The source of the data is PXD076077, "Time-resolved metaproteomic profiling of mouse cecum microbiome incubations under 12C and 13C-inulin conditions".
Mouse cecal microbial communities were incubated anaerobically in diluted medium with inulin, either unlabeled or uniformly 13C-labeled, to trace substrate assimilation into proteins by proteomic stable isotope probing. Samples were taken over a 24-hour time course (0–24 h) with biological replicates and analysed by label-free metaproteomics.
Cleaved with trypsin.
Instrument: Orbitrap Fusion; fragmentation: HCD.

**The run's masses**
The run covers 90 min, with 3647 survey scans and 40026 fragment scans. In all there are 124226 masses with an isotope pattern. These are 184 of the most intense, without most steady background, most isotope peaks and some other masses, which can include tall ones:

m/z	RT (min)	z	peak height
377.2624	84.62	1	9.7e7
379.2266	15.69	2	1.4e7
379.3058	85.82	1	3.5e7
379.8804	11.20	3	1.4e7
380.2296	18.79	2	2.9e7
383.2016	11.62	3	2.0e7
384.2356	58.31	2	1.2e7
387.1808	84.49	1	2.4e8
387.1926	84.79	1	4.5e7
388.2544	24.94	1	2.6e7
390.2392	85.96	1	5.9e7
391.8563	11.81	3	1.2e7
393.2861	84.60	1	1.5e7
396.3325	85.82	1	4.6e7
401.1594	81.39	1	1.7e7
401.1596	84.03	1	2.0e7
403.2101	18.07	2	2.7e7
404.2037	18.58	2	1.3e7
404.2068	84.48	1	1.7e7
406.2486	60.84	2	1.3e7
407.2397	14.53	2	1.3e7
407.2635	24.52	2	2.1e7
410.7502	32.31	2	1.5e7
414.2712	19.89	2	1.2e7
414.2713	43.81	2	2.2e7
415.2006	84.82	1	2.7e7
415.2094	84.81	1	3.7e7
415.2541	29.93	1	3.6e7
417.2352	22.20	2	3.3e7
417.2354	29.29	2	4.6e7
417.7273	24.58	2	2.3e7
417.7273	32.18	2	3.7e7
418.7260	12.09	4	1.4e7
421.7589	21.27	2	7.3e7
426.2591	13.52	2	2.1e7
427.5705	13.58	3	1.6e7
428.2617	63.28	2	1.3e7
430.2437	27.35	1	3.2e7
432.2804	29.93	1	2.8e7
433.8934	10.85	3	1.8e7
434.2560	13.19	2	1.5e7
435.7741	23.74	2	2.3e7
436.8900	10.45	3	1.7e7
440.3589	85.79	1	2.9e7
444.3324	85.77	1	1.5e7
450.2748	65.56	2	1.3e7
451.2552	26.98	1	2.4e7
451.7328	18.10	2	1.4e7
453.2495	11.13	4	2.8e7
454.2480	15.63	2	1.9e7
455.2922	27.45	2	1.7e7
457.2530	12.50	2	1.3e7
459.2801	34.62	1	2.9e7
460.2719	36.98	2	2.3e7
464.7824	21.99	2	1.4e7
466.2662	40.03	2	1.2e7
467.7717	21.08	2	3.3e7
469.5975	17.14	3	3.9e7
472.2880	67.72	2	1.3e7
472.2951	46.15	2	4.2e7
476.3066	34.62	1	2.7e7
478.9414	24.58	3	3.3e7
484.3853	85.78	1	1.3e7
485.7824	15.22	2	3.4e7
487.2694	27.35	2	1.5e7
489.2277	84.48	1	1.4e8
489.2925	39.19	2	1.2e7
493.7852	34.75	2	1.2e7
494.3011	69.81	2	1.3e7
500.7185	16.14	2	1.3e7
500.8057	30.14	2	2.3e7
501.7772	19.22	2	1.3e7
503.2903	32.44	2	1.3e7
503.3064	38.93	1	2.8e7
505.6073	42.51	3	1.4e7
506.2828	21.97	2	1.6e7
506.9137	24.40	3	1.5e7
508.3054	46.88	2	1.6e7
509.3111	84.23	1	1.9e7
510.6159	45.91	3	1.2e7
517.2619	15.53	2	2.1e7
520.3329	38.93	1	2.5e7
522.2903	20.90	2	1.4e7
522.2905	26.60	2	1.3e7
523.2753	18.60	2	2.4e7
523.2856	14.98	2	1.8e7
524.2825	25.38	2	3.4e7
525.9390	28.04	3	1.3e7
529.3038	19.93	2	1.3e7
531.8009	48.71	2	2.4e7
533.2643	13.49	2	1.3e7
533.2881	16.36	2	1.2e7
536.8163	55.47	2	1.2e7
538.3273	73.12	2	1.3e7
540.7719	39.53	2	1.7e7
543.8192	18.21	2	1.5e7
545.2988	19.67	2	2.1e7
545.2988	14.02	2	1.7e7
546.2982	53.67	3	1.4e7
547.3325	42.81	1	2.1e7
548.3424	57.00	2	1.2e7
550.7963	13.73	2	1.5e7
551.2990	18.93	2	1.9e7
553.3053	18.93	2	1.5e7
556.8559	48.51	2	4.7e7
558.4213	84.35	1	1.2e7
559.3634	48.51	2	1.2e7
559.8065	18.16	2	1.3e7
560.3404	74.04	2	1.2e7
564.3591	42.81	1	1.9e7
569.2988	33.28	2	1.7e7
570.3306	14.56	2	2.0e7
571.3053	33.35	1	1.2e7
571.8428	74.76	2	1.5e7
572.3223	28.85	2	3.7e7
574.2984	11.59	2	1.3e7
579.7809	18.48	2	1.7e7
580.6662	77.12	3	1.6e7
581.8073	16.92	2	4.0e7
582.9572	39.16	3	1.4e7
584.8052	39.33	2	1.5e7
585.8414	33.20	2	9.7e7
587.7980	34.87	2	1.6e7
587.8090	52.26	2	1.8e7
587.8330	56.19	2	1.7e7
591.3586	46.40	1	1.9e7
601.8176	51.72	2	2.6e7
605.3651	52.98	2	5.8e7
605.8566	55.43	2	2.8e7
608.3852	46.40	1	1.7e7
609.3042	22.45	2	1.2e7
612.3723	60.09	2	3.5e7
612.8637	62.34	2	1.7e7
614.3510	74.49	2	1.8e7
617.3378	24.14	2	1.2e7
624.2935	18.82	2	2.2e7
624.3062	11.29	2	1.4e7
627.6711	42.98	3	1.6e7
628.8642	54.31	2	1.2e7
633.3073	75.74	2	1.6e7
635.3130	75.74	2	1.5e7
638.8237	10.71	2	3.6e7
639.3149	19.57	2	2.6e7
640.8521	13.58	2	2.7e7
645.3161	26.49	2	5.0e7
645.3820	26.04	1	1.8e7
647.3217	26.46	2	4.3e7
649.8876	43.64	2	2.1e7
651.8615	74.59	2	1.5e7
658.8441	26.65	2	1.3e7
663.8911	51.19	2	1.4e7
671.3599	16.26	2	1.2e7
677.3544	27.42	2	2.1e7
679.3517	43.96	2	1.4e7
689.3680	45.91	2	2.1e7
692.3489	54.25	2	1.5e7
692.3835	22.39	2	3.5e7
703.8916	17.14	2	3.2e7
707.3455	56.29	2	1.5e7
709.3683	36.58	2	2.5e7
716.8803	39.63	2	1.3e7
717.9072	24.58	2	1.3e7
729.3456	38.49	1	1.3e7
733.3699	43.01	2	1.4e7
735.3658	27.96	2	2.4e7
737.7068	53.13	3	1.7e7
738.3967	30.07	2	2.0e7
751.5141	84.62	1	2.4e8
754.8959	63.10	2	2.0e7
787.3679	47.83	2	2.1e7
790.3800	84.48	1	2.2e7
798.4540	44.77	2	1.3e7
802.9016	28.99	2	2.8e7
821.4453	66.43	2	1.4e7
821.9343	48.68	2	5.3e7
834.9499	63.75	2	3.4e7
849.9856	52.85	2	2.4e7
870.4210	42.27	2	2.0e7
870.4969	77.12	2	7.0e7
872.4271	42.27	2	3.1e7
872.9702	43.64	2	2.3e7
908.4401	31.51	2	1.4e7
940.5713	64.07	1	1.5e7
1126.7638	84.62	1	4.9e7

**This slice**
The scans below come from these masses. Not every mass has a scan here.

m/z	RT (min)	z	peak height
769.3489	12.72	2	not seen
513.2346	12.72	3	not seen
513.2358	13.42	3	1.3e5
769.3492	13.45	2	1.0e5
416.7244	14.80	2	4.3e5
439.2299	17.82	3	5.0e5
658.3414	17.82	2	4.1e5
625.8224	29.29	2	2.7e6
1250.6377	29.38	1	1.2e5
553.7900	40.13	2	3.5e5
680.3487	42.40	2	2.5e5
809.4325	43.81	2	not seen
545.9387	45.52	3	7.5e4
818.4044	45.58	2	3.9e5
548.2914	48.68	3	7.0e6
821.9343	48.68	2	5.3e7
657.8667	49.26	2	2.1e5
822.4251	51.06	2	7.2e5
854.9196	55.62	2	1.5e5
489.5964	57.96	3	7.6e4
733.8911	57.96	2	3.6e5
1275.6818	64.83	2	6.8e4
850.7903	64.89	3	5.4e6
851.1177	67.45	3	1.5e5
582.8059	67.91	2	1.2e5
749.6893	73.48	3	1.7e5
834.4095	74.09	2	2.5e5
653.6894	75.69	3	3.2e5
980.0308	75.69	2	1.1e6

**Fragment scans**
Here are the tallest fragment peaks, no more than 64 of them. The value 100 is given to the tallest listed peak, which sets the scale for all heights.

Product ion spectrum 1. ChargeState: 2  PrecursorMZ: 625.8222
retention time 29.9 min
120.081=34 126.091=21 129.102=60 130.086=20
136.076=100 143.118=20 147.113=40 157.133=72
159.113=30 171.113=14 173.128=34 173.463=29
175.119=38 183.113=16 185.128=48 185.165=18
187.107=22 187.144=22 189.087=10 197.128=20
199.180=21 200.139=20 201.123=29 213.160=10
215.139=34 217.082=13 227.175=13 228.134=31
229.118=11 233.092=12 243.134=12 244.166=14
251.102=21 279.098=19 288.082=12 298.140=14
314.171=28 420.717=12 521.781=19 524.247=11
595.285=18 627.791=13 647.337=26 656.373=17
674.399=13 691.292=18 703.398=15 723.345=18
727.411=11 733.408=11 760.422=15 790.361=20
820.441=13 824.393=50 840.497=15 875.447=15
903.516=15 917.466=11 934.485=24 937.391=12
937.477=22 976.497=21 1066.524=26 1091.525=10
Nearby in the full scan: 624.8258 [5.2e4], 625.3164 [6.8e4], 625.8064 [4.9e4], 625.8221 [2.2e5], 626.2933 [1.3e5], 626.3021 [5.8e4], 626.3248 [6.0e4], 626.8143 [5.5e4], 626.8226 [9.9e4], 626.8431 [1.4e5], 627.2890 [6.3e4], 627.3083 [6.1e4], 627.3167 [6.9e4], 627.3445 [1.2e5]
Labelled peaks:
175.119,y1
524.247,y4
595.285,y5
298.140,y5++
723.345,y6
824.393,y7
937.477,y8
1066.524,y9
185.128,b2
314.171,b3
656.373,b6
727.411,b7
157.133,a2
136.076,immonium Y
Possible sequences:
  AIEITQAAYDR (almost certain, 99%)

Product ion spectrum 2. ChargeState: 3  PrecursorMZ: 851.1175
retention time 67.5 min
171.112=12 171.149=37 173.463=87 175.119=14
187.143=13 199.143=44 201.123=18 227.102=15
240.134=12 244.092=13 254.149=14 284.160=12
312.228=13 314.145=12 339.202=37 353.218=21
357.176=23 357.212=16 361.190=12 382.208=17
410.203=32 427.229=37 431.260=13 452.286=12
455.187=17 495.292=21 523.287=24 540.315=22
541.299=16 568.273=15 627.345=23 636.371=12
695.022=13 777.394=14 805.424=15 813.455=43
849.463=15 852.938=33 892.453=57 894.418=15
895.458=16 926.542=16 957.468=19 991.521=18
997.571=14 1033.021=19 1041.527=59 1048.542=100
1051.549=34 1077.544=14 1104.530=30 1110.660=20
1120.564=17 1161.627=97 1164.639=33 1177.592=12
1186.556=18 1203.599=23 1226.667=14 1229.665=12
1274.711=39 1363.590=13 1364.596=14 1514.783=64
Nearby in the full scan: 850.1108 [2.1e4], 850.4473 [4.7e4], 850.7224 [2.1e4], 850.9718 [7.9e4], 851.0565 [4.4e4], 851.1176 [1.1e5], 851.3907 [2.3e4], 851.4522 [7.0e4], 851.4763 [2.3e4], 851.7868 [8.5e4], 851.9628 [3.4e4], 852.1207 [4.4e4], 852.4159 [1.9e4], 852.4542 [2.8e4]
Labelled peaks:
627.345,y5
957.468,y8
1104.530,y9
1203.599,y10
1514.783,y13
1041.527,y19++
1120.564,y21++
199.143,b2
312.228,b3
805.424,y14-H2O++
1033.021,y19-NH3++
452.286,b5-H2O
171.149,a2
240.134,internal APA
361.190,internal VFN
455.187,internal PAGND
568.273,internal PAGNDL
Possible sequences:
  VVISAPAGNDLPTIVFNTN(deam)HETLK (about even, 50%)
  VVISAPAGNDLPTIVFN(deam)TNHETLK (about even, 40%)
Same sequence; the site is what is uncertain.

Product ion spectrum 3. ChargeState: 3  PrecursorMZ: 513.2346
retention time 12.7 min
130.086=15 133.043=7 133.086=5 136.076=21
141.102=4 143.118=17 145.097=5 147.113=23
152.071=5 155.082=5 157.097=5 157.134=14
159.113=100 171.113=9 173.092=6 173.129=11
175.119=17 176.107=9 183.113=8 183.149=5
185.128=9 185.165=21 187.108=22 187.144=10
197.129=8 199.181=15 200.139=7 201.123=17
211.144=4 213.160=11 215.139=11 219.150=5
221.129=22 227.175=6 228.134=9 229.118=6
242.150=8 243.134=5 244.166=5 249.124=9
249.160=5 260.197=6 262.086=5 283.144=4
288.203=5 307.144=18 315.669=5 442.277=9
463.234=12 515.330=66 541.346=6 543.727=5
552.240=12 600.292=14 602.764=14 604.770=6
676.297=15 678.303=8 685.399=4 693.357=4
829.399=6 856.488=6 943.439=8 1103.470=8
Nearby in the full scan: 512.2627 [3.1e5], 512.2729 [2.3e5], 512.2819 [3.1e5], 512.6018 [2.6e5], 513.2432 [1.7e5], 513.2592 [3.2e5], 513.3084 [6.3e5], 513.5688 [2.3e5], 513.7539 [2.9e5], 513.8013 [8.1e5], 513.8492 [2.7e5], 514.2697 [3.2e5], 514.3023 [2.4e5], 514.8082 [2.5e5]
Labelled peaks:
147.113,y1
307.144,y2
463.234,y4
600.292,y5
829.399,y7
943.439,y8
1103.470,y9
552.240,y9++
602.764,y10++
676.297,y11++
187.108,b2
130.086,y1-NH3
543.727,y9-NH3++
159.113,a2
133.043,immonium C(cam)
Possible sequences:
  SVFTC(cam)NTQHGVC(cam)K (almost certain, 99%)

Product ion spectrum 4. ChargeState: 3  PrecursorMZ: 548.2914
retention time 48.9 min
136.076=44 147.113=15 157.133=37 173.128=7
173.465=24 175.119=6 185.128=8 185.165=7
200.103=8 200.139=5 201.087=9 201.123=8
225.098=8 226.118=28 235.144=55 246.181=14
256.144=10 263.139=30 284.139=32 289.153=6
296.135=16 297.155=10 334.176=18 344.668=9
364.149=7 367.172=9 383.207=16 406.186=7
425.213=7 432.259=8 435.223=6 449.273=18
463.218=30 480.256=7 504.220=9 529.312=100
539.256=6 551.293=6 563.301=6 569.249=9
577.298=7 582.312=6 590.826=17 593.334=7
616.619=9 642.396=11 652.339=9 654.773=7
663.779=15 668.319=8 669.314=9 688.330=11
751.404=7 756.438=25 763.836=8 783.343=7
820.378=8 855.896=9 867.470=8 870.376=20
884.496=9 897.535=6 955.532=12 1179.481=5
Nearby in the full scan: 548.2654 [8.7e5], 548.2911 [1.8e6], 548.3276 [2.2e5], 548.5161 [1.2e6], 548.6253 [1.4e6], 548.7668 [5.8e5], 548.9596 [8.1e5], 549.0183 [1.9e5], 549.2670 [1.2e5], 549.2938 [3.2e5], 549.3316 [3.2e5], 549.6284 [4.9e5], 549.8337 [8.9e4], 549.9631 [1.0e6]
Labelled peaks:
147.113,y1
246.181,y2
432.259,y3
529.312,y4
642.396,y5
756.438,y6
884.496,y7
955.532,y8
590.826,y10++
263.139,b2
334.176,b3
463.218,b4
688.330,b6
867.470,y7-NH3
582.312,y10-NH3++
235.144,a2
435.223,a4
200.103,internal QA
201.087,internal AE
226.118,internal PQ
256.144,internal PW-CO
284.139,internal PW
297.155,internal PQA
364.149,internal YAE
383.207,internal PWV
425.213,internal PQAQ
539.256,internal PQAQN
652.339,internal PQAQNI
136.076,immonium Y
Possible sequences:
  VYAEPQAQNIPWVK (almost certain, 99%)

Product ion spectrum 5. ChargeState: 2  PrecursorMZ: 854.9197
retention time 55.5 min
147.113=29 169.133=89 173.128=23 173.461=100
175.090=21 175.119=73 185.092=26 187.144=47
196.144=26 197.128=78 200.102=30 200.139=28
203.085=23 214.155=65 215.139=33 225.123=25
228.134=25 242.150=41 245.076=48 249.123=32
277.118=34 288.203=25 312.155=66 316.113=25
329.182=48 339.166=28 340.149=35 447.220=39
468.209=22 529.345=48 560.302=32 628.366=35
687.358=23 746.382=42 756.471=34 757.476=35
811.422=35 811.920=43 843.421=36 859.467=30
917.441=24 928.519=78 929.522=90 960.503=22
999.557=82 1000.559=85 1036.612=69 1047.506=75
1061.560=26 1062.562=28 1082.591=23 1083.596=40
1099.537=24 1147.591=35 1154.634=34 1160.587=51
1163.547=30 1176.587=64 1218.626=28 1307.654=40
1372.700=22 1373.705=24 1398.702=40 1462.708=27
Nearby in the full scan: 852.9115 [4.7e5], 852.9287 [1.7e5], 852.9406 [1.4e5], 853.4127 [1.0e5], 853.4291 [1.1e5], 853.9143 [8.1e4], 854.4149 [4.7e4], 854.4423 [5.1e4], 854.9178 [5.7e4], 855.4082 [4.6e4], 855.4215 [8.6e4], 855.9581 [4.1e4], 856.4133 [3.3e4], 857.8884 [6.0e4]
Labelled peaks: no assignments
Possible sequences: unidentified

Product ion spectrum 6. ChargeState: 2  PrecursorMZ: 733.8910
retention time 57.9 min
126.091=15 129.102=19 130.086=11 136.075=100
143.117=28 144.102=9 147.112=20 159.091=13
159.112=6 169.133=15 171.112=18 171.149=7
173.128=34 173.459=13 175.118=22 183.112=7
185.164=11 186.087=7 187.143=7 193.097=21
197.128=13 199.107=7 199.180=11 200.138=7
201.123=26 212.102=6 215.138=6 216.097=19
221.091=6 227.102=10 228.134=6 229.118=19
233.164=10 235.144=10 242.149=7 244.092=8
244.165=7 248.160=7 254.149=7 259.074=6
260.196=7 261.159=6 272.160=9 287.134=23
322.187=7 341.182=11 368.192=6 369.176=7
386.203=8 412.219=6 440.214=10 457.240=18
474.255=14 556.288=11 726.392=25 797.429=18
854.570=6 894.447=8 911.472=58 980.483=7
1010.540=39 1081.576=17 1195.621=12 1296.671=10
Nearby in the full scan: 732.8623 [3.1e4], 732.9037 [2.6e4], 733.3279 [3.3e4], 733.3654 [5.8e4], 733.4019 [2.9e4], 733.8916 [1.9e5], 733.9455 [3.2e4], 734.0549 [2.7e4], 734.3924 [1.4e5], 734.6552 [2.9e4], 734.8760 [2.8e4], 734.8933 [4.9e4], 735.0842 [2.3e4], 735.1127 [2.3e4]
Labelled peaks:
175.118,y1
322.187,y2
556.288,y4
726.392,y6
797.429,y7
911.472,y8
1010.540,y9
1081.576,y10
1195.621,y11
1296.671,y12
171.112,b2
272.160,b3
386.203,b4
457.240,b5
894.447,y8-NH3
254.149,b3-H2O
368.192,b4-H2O
369.176,b4-NH3
440.214,b5-NH3
143.117,a2
244.165,a3
173.128,internal VT-CO
183.112,internal VT-H2O
186.087,internal NA
201.123,internal VT
216.097,internal TN
242.149,internal AGL
287.134,internal TNA
136.075,immonium Y
Possible sequences:
  AVTNAVNAGLAYFR (almost certain, 99%)

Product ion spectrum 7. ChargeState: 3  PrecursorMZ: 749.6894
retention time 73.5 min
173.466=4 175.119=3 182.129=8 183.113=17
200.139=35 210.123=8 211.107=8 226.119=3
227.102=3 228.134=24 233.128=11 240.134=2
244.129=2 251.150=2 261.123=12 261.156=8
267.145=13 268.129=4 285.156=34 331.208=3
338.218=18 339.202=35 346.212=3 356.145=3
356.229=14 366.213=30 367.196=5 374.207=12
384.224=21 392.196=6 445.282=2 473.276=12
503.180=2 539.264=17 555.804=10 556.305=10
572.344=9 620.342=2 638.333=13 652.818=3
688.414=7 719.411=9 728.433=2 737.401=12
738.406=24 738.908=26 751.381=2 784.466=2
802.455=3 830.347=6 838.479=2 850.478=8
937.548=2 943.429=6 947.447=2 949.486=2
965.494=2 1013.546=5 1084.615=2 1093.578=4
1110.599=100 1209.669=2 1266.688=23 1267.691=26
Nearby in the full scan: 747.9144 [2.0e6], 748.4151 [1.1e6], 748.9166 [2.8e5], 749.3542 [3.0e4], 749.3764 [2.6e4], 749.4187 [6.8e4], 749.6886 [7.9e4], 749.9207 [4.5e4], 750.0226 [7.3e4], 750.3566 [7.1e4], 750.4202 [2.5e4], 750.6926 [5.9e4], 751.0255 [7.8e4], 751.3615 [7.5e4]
Labelled peaks:
175.119,y1
331.208,y3
688.414,y6
802.455,y7
949.486,y8
652.818,y11++
251.150,b2
830.347,b6
943.429,b7
Possible sequences:
  HLDYWDLPEEM(ox)NPFLGVR (highly likely, 90%)

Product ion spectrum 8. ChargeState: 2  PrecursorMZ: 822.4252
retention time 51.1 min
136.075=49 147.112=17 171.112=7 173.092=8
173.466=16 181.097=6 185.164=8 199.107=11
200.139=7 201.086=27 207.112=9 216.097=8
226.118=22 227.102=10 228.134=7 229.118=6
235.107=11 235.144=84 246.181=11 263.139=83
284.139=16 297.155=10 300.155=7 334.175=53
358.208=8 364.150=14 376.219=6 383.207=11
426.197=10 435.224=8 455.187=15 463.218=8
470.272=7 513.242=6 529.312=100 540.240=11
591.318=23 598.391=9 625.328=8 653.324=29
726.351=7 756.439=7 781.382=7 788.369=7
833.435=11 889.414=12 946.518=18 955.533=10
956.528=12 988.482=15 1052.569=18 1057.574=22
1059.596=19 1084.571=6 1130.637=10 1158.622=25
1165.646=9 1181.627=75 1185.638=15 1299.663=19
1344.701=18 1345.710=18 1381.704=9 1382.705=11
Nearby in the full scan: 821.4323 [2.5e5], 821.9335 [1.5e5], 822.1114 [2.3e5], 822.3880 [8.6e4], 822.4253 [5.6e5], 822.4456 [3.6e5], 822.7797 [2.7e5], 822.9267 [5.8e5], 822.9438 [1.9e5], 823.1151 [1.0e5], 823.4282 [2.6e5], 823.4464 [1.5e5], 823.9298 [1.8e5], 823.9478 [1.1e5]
Compared with scan 4, this peptide measures about 0.98 Da heavier. Shared peaks include that scan's b2, b3, b4, y1, y2, y4, y6 and y8. Shifted by that mass, divided by the ion's charge: scan 4's y10++ to 591.318.
Labelled peaks:
147.112,y1
246.181,y2
529.312,y4
756.439,y6
955.533,y8
1084.571,y9
1181.627,y10
591.318,y10++
1381.704,y12
263.139,b2
334.175,b3
463.218,b4
235.144,a2
435.224,a4
173.092,internal AE-CO
199.107,internal EP-CO
200.139,internal NI-CO
201.086,internal AE
207.112,internal YA-CO
227.102,internal EP
228.134,internal NI
235.107,internal YA
284.139,internal PW
364.150,internal YAE
383.207,internal PWV
426.197,internal PQ(deam)AQ
540.240,internal PQ(deam)AQN
653.324,internal PQ(deam)AQNI
136.075,immonium Y
1382.705,y12 isotope
Possible sequences:
  VYAEPQ(deam)AQNIPWVK (more likely than not, 75%)
  VYAEPQAQ(deam)NIPWVK (less likely, 25%)
Same sequence; the site is what is uncertain.

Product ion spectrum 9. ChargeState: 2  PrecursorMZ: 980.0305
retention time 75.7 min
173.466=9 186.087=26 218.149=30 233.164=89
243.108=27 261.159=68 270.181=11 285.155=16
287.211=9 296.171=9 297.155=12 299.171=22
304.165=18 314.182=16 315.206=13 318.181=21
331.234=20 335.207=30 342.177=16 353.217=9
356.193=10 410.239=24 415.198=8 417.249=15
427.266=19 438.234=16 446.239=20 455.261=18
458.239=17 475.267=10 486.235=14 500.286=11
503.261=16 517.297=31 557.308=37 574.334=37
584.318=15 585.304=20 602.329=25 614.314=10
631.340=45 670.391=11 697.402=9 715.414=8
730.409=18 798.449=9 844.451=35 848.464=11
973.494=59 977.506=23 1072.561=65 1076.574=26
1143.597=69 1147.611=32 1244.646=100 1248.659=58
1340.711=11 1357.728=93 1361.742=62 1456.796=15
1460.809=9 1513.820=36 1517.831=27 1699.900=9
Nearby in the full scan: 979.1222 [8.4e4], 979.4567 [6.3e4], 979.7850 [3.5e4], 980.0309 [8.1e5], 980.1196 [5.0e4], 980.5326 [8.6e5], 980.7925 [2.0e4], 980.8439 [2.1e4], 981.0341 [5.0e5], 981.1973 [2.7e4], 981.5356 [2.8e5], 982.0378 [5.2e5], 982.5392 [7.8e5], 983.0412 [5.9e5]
Labelled peaks:
218.149,y2
331.234,y3
517.297,y5
631.340,y6
730.409,y7
844.451,y8
973.494,y9
1072.561,y10
1143.597,y11
1244.646,y12
1357.728,y13
1456.796,y14
1513.820,y15
261.159,b2
318.181,b3
446.239,b4
503.261,b5
602.329,b6
715.414,b7
614.314,y6-NH3
1340.711,y13-NH3
486.235,b5-NH3
584.318,b6-H2O
585.304,b6-NH3
697.402,b7-H2O
798.449,b8-H2O
233.164,a2
475.267,a5
574.334,a6
186.087,internal GQ
243.108,internal GQG
270.181,internal GVL
285.155,internal QGV
299.171,internal LGQ
342.177,internal GQGV
356.193,internal LGQG
Possible sequences:
  FLGQGVLTAVENVNGEIAK (almost certain, 99%)

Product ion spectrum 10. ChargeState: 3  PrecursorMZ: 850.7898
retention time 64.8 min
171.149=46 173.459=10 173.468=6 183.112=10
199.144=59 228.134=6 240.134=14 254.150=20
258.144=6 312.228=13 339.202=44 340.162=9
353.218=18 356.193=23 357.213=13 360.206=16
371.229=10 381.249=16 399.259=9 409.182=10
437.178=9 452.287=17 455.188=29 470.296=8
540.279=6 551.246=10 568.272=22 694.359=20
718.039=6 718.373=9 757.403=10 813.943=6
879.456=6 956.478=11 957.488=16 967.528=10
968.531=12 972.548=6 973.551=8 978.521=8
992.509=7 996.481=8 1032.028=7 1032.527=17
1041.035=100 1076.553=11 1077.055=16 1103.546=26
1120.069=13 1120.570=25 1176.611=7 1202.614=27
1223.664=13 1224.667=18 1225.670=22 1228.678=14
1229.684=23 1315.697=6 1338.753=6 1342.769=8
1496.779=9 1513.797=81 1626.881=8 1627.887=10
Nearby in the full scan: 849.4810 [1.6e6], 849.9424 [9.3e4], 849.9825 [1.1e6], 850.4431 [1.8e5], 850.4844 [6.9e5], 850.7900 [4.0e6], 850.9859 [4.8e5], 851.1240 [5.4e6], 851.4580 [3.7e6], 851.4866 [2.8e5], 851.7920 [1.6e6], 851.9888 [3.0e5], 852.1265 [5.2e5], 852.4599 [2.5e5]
Labelled peaks:
956.478,y8
1103.546,y9
1202.614,y10
1315.697,y11
1513.797,y13
757.403,y13++
1626.881,y14
813.943,y14++
992.509,y18++
1041.035,y19++
1076.553,y20++
1120.069,y21++
1176.611,y22++
199.144,b2
312.228,b3
399.259,b4
470.296,b5
1496.779,y13-NH3
1032.028,y19-H2O++
1032.527,y19-NH3++
381.249,b4-H2O
452.287,b5-H2O
171.149,a2
240.134,internal APA
340.162,internal PAGN
371.229,internal VISA
455.188,internal PAGND
568.272,internal PAGNDL
1077.055,y20++ isotope
1120.570,y21++ isotope
1627.887,y14 isotope
Possible sequences:
  VVISAPAGNDLPTIVFNTNHETLK (highly likely, 90%)

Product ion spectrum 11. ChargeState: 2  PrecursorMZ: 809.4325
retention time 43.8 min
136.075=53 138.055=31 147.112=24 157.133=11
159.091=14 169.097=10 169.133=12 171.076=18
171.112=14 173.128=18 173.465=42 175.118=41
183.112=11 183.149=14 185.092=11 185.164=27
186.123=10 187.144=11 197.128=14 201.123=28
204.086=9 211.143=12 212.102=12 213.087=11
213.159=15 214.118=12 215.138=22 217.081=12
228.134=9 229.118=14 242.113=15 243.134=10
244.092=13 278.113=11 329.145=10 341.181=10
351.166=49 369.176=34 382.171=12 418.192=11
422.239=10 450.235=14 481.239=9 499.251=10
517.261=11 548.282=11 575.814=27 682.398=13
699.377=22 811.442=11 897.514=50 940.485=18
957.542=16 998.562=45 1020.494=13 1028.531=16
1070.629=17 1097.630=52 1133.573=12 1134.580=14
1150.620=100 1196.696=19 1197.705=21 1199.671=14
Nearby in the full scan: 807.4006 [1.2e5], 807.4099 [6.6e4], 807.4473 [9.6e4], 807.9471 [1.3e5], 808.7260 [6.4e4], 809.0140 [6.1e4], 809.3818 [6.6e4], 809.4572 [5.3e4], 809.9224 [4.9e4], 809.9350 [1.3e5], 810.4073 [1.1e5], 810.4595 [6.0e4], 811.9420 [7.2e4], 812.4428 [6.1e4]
Labelled peaks:
175.118,y1
682.398,y6
811.442,y7
940.485,y8
1150.620,y10
575.814,y10++
369.176,b4
351.166,b4-H2O
450.235,b5-H2O
183.112,a2
341.181,a4
Possible sequences:
  (pyro)-QVGTVPLEEHGTIVR (highly likely, 90%)

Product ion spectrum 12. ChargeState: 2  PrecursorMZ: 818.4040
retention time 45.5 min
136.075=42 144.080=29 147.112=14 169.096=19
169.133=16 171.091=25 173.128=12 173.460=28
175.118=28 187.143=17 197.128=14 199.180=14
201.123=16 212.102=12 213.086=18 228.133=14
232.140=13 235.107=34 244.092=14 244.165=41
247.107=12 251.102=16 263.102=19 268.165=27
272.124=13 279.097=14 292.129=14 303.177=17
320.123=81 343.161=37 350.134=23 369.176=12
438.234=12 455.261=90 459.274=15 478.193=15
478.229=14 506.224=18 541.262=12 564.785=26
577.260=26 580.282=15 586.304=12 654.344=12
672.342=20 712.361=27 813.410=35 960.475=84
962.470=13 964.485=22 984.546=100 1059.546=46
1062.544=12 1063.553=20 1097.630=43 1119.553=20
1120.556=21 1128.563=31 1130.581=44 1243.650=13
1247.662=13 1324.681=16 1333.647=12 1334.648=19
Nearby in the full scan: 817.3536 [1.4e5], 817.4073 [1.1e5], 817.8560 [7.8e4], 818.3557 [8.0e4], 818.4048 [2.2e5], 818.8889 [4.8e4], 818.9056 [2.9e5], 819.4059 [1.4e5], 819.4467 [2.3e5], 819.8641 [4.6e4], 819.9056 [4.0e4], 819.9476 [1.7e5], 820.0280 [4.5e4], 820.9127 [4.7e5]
Labelled peaks:
147.112,y1
244.165,y2
455.261,y4
712.361,y7
813.410,y8
960.475,y9
1059.546,y10
1130.581,y11
228.133,b3
343.161,b4
506.224,b5
577.260,b6
438.234,y4-NH3
478.229,a5
272.124,internal GVD
350.134,internal DYA
136.075,immonium Y
Possible sequences:
  AGVDYAVFTGAEPNPK (almost certain, 99%)

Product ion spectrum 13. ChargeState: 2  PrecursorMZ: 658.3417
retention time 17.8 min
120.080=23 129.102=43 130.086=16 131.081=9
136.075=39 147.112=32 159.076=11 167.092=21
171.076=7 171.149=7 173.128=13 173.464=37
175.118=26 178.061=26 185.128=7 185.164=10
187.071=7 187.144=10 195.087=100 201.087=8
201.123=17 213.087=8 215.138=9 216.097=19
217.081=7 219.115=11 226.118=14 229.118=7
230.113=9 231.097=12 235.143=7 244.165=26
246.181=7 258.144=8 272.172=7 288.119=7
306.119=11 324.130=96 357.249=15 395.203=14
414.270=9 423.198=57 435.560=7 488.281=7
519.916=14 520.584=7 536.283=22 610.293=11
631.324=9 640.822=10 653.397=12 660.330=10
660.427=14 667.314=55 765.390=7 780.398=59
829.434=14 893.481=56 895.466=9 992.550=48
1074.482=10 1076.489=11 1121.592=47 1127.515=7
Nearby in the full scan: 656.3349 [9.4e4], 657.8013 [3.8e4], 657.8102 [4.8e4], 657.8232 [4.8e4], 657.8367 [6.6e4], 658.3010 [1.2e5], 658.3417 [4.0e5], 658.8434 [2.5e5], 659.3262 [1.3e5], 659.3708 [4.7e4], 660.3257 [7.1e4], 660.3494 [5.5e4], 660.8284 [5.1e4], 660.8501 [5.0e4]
Labelled peaks:
175.118,y1
395.203,y3
610.293,y6
667.314,y7
780.398,y8
893.481,y9
992.550,y10
1121.592,y11
195.087,b2
324.130,b3
423.198,b4
536.283,b5
306.119,b3-H2O
167.092,a2
131.081,internal GT-CO
159.076,internal GT
201.123,internal EV-CO
216.097,internal GGT
229.118,internal EV
136.075,immonium Y
Possible sequences:
  GHEVIIGGGTYGR (almost certain, 99%)

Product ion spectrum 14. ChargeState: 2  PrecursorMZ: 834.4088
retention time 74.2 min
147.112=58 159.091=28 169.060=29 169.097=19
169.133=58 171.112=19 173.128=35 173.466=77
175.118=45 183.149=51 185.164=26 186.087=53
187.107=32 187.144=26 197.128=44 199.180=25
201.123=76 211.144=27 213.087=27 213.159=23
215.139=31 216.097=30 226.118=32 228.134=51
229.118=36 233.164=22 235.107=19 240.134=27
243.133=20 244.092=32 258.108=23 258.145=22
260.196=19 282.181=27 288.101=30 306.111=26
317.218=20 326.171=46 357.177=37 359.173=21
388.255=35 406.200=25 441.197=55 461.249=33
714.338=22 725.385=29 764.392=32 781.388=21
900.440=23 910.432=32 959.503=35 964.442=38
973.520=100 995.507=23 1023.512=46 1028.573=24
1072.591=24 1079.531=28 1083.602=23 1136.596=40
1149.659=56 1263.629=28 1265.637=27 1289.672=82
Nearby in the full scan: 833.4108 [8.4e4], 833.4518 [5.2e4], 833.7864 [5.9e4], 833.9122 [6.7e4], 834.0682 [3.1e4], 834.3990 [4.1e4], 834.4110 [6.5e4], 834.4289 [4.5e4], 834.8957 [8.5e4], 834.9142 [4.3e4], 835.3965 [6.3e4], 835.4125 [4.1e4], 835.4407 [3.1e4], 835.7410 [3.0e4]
Labelled peaks:
147.112,y1
461.249,y3
1263.629,y10
306.111,b3
258.145,y2-NH3
288.101,b3-H2O
159.091,immonium W
Possible sequences:
  GM(ox)TVFDGLQEIWQK (highly likely, 90%)

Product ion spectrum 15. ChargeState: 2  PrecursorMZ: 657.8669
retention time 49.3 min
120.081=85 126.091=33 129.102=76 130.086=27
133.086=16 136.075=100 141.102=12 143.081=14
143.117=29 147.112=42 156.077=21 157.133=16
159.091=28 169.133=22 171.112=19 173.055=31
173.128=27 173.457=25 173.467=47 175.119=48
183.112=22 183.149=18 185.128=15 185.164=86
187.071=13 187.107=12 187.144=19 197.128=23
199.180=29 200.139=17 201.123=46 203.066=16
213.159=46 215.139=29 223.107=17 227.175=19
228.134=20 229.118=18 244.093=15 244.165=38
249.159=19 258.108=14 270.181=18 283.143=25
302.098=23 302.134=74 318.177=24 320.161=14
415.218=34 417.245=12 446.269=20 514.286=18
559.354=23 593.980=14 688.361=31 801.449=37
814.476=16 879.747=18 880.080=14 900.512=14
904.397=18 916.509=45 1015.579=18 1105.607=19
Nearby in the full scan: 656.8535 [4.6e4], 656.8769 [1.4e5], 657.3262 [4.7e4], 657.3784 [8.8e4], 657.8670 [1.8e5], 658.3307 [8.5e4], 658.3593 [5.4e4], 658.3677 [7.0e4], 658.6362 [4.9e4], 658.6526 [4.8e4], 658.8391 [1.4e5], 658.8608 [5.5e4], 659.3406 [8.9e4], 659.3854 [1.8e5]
Labelled peaks:
147.112,y1
318.177,y3
417.245,y4
688.361,y7
801.449,y8
900.512,y9
203.066,b2
302.134,b3
415.218,b4
514.286,b5
129.102,y1-H2O
130.086,y1-NH3
187.107,y2-NH3
Possible sequences:
  SDVLVLAAEVNGK (almost certain, 99%)

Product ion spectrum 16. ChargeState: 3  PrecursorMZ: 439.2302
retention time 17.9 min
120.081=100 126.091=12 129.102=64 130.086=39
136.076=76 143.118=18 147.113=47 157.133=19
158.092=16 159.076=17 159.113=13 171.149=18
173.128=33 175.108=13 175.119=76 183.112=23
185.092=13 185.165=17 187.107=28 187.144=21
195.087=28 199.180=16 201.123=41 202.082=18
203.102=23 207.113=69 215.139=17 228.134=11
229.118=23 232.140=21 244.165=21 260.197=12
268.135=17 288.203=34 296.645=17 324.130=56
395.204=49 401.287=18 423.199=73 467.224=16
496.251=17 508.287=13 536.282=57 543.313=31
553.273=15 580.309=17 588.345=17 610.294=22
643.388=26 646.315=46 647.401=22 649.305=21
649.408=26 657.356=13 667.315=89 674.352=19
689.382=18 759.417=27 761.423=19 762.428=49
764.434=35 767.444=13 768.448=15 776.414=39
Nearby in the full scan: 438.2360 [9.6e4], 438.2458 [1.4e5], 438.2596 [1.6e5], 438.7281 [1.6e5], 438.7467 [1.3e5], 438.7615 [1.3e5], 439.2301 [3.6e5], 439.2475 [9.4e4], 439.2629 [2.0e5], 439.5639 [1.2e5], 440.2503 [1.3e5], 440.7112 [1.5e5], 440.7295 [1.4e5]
Same neutral mass as scan 13, at another charge and at about the same time. The peaks in common include scan 13's b2, b3, b4, b5, y1, y3, y6 and y7.
Labelled peaks:
175.119,y1
232.140,y2
395.204,y3
496.251,y4
553.273,y5
610.294,y6
667.315,y7
195.087,b2
324.130,b3
423.199,b4
536.282,b5
158.092,y1-NH3
268.135,y5-H2O++
296.645,y6-H2O++
649.305,y7-H2O
508.287,a5
228.134,internal IGG
136.076,immonium Y
Possible sequences:
  GHEVIIGGGTYGR (almost certain, 99%)

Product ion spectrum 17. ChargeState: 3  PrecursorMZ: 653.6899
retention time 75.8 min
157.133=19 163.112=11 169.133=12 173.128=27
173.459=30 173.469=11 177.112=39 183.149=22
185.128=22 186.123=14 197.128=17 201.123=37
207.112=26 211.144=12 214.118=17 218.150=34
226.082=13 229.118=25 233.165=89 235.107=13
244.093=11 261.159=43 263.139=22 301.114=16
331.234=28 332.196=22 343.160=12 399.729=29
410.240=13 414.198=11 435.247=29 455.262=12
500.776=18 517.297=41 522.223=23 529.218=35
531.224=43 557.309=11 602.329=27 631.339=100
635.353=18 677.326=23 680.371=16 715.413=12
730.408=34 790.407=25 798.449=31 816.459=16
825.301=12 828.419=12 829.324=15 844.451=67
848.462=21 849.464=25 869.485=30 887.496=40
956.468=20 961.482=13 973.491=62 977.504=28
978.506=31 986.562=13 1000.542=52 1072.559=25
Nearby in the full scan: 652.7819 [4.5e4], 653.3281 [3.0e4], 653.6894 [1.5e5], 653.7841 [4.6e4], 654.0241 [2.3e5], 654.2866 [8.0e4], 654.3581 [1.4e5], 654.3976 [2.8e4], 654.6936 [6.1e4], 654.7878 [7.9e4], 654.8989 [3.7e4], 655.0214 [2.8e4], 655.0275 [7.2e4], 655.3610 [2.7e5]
Same neutral mass as scan 9, at another charge and at about the same time. The peaks in common include that scan's y2, y3, y5, y6, y7, y8, y9 and y10.
Labelled peaks:
218.150,y2
331.234,y3
517.297,y5
631.339,y6
730.408,y7
844.451,y8
973.491,y9
1072.559,y10
261.159,b2
602.329,b6
715.413,b7
816.459,b8
887.496,b9
986.562,b10
201.123,y2-NH3
956.468,y9-NH3
798.449,b8-H2O
869.485,b9-H2O
233.165,a2
157.133,internal IA-CO
185.128,internal IA
186.123,internal NV-CO
214.118,internal NV
226.082,internal EN-H2O
229.118,internal VE
244.093,internal EN
301.114,internal NGE
343.160,internal VEN
414.198,internal AVEN
Possible sequences:
  FLGQGVLTAVENVNGEIAK (almost certain, 99%)

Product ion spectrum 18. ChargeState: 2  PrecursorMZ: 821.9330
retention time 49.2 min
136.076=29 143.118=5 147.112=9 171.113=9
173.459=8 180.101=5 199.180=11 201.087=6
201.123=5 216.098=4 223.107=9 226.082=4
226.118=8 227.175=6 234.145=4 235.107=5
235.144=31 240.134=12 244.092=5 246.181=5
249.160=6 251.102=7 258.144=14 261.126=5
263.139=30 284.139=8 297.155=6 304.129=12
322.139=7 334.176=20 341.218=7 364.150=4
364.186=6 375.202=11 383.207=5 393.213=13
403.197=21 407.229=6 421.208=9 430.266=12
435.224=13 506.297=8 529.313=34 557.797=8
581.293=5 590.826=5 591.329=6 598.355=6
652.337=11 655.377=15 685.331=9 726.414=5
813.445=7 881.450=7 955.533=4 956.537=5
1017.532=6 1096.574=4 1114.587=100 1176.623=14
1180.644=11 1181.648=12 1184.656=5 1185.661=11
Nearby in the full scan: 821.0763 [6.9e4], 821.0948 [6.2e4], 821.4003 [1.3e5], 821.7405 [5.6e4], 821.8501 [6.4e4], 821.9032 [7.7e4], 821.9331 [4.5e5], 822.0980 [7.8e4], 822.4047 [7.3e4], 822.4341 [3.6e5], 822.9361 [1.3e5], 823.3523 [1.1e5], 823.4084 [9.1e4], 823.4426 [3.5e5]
The same neutral mass as scan 4, in a different charge state and at about the same time. Recurring here: scan 4's b2, b3, y1, y2, y4, y8 and y10++.
Labelled peaks:
147.112,y1
246.181,y2
529.313,y4
955.533,y8
1180.644,y10
590.826,y10++
263.139,b2
334.176,b3
235.144,a2
297.155,internal PQA
364.150,internal YAE
383.207,internal PWV
652.337,internal PQAQNI
136.076,immonium Y
591.329,y10++ isotope
956.537,y8 isotope
1181.648,y10 isotope
Possible sequences:
  VYAEPQAQNIPWVK (almost certain, 99%)

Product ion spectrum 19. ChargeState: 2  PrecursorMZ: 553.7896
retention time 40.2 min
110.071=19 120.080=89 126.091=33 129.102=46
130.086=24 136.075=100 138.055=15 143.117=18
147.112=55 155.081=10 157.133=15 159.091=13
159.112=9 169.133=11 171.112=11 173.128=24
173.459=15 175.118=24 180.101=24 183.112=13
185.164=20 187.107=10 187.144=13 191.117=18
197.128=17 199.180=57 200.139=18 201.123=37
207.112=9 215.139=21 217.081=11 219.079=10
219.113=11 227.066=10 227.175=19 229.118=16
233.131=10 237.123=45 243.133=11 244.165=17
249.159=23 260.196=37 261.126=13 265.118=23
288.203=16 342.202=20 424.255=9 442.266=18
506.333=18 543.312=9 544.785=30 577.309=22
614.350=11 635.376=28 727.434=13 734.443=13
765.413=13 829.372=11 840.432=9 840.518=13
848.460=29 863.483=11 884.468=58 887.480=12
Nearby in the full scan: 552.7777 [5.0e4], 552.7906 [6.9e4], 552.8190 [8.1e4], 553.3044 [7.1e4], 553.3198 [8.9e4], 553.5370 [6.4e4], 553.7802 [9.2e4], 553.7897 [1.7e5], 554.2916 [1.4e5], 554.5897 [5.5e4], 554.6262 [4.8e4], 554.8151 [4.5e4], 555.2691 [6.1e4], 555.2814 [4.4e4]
Labelled peaks:
147.112,y1
260.196,y2
506.333,y4
635.376,y5
734.443,y6
863.483,y7
129.102,y1-H2O
130.086,y1-NH3
227.066,b2-NH3
829.372,b7-H2O
544.785,precursor-H2O++
120.080,immonium F
Possible sequences:
  QDEVEFVIK (almost certain, 99%)

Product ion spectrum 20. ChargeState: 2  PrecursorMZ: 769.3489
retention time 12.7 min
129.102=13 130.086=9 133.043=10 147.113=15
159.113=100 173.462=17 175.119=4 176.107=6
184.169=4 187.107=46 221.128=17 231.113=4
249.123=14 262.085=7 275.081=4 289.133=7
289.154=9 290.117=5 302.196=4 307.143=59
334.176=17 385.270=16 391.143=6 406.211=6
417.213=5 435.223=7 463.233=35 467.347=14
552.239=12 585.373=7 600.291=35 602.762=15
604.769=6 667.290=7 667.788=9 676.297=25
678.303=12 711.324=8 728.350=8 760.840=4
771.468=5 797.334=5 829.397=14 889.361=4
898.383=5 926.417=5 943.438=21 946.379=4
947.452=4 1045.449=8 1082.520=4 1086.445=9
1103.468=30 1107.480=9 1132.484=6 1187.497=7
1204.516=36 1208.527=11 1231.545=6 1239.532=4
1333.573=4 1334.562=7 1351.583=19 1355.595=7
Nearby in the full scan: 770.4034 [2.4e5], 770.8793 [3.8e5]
Same neutral mass as scan 3, at another charge and at about the same time. Recurring here: that scan's y4, y5, y7, y8, y9, y9++, y10++ and y11++.
Labelled peaks:
147.113,y1
307.143,y2
406.211,y3
463.233,y4
600.291,y5
728.350,y6
829.397,y7
943.438,y8
1103.468,y9
552.239,y9++
1204.516,y10
602.762,y10++
1351.583,y11
676.297,y11++
187.107,b2
334.176,b3
435.223,b4
1132.484,b10
1231.545,b11
129.102,y1-H2O
130.086,y1-NH3
289.133,y2-H2O
290.117,y2-NH3
711.324,y6-NH3
926.417,y8-NH3
1086.445,y9-NH3
1187.497,y10-NH3
1333.573,y11-H2O
1334.562,y11-NH3
667.290,y11-H2O++
667.788,y11-NH3++
417.213,b4-H2O
159.113,a2
760.840,precursor-NH3++
221.128,internal FT-CO
231.113,internal FT-H2O
249.123,internal FT
262.085,internal TC(cam)
275.081,internal C(cam)N
133.043,immonium C(cam)
Possible sequences:
  SVFTC(cam)NTQHGVC(cam)K (almost certain, 99%)

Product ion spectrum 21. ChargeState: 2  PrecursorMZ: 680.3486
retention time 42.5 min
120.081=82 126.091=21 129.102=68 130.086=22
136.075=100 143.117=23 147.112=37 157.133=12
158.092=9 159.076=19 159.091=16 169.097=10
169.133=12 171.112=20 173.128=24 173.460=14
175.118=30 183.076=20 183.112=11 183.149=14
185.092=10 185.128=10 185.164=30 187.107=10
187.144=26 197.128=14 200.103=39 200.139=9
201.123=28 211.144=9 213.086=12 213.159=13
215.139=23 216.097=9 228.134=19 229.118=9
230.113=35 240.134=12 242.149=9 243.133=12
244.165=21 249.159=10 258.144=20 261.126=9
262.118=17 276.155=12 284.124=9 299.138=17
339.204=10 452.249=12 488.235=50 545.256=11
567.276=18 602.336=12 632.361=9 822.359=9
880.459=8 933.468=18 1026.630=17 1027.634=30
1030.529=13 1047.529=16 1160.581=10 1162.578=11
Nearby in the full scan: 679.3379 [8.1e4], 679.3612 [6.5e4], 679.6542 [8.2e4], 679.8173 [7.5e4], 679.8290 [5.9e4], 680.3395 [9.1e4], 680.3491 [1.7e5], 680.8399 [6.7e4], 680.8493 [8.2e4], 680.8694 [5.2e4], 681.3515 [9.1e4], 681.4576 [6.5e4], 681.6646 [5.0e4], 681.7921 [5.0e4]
Labelled peaks:
147.112,y1
276.155,y2
488.235,y4
933.468,y8
200.103,b2
129.102,y1-H2O
130.086,y1-NH3
258.144,y2-H2O
183.076,b2-NH3
120.081,immonium F
Possible sequences:
  AQLNFNALPDEK (almost certain, 99%)

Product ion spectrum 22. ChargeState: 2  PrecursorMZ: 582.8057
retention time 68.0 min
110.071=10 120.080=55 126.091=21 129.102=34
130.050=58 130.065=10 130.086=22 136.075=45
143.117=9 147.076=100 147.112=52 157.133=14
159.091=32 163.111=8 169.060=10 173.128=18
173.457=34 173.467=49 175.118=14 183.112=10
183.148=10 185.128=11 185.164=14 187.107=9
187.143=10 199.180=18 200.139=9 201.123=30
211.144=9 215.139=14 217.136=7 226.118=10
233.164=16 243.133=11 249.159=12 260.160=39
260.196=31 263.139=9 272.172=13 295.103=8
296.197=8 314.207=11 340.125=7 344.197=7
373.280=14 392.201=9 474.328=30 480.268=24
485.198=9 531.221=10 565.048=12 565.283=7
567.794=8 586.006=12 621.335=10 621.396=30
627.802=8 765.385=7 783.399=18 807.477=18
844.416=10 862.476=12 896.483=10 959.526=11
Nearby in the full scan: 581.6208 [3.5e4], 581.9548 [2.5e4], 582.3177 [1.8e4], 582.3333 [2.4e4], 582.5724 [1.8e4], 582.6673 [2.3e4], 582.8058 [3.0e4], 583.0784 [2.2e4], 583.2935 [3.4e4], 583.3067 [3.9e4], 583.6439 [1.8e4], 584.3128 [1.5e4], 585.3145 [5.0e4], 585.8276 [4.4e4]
Labelled peaks:
147.112,y1
260.196,y2
373.280,y3
474.328,y4
621.396,y5
807.477,y6
129.102,y1-H2O
130.086,y1-NH3
169.060,b2-H2O
340.125,b4-H2O
120.080,immonium F
159.091,immonium W
Possible sequences:
  EGGNWFTLLK (almost certain, 99%)

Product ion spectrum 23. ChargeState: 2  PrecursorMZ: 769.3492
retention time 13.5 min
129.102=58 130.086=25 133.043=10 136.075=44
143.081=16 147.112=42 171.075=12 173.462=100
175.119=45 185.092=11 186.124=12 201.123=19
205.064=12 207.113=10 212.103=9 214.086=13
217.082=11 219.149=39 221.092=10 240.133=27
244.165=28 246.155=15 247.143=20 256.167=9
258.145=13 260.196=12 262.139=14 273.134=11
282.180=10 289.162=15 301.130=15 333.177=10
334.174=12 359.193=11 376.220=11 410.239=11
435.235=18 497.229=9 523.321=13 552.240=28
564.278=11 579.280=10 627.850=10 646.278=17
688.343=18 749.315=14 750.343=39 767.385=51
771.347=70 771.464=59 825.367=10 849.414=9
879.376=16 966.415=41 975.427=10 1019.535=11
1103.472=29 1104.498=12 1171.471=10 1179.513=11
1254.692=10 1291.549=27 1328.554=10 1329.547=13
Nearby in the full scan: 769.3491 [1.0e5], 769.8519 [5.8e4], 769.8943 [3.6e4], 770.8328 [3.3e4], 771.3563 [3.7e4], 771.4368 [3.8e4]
Labelled peaks:
175.119,y1
435.235,y3
564.278,y4
750.343,y6
879.376,y7
966.415,y8
1291.549,y11
646.278,y11++
247.143,b2
334.174,b3
1103.472,b10
552.240,b10++
219.149,a2
136.075,immonium Y
Possible sequences:
  FVSTHSEGEEPYR (almost certain, 99%)

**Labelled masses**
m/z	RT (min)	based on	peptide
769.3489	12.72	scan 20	SVFTC(cam)NTQHGVC(cam)K
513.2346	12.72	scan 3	SVFTC(cam)NTQHGVC(cam)K
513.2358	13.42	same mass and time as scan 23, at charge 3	FVSTHSEGEEPYR
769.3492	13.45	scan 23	FVSTHSEGEEPYR
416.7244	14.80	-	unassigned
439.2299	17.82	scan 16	GHEVIIGGGTYGR
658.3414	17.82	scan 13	GHEVIIGGGTYGR
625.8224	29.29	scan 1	AIEITQAAYDR
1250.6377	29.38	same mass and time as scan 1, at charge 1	AIEITQAAYDR
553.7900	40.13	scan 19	QDEVEFVIK
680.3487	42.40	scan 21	AQLNFNALPDEK
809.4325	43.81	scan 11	(pyro)-QVGTVPLEEHGTIVR
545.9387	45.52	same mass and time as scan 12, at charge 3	AGVDYAVFTGAEPNPK
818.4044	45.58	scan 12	AGVDYAVFTGAEPNPK
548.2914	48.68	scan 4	VYAEPQAQNIPWVK
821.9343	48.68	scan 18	VYAEPQAQNIPWVK
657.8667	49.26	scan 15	SDVLVLAAEVNGK
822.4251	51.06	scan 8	VYAEPQ(deam)AQNIPWVK (site uncertain)
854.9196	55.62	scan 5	unassigned
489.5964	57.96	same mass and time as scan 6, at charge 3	AVTNAVNAGLAYFR
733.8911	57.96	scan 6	AVTNAVNAGLAYFR
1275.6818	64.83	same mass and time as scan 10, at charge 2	VVISAPAGNDLPTIVFNTNHETLK
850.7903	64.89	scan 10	VVISAPAGNDLPTIVFNTNHETLK
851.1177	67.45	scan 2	VVISAPAGNDLPTIVFNTN(deam)HETLK (site uncertain)
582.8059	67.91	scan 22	EGGNWFTLLK
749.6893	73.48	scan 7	HLDYWDLPEEM(ox)NPFLGVR
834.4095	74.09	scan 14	GM(ox)TVFDGLQEIWQK
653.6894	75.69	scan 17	FLGQGVLTAVENVNGEIAK
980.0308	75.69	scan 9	FLGQGVLTAVENVNGEIAK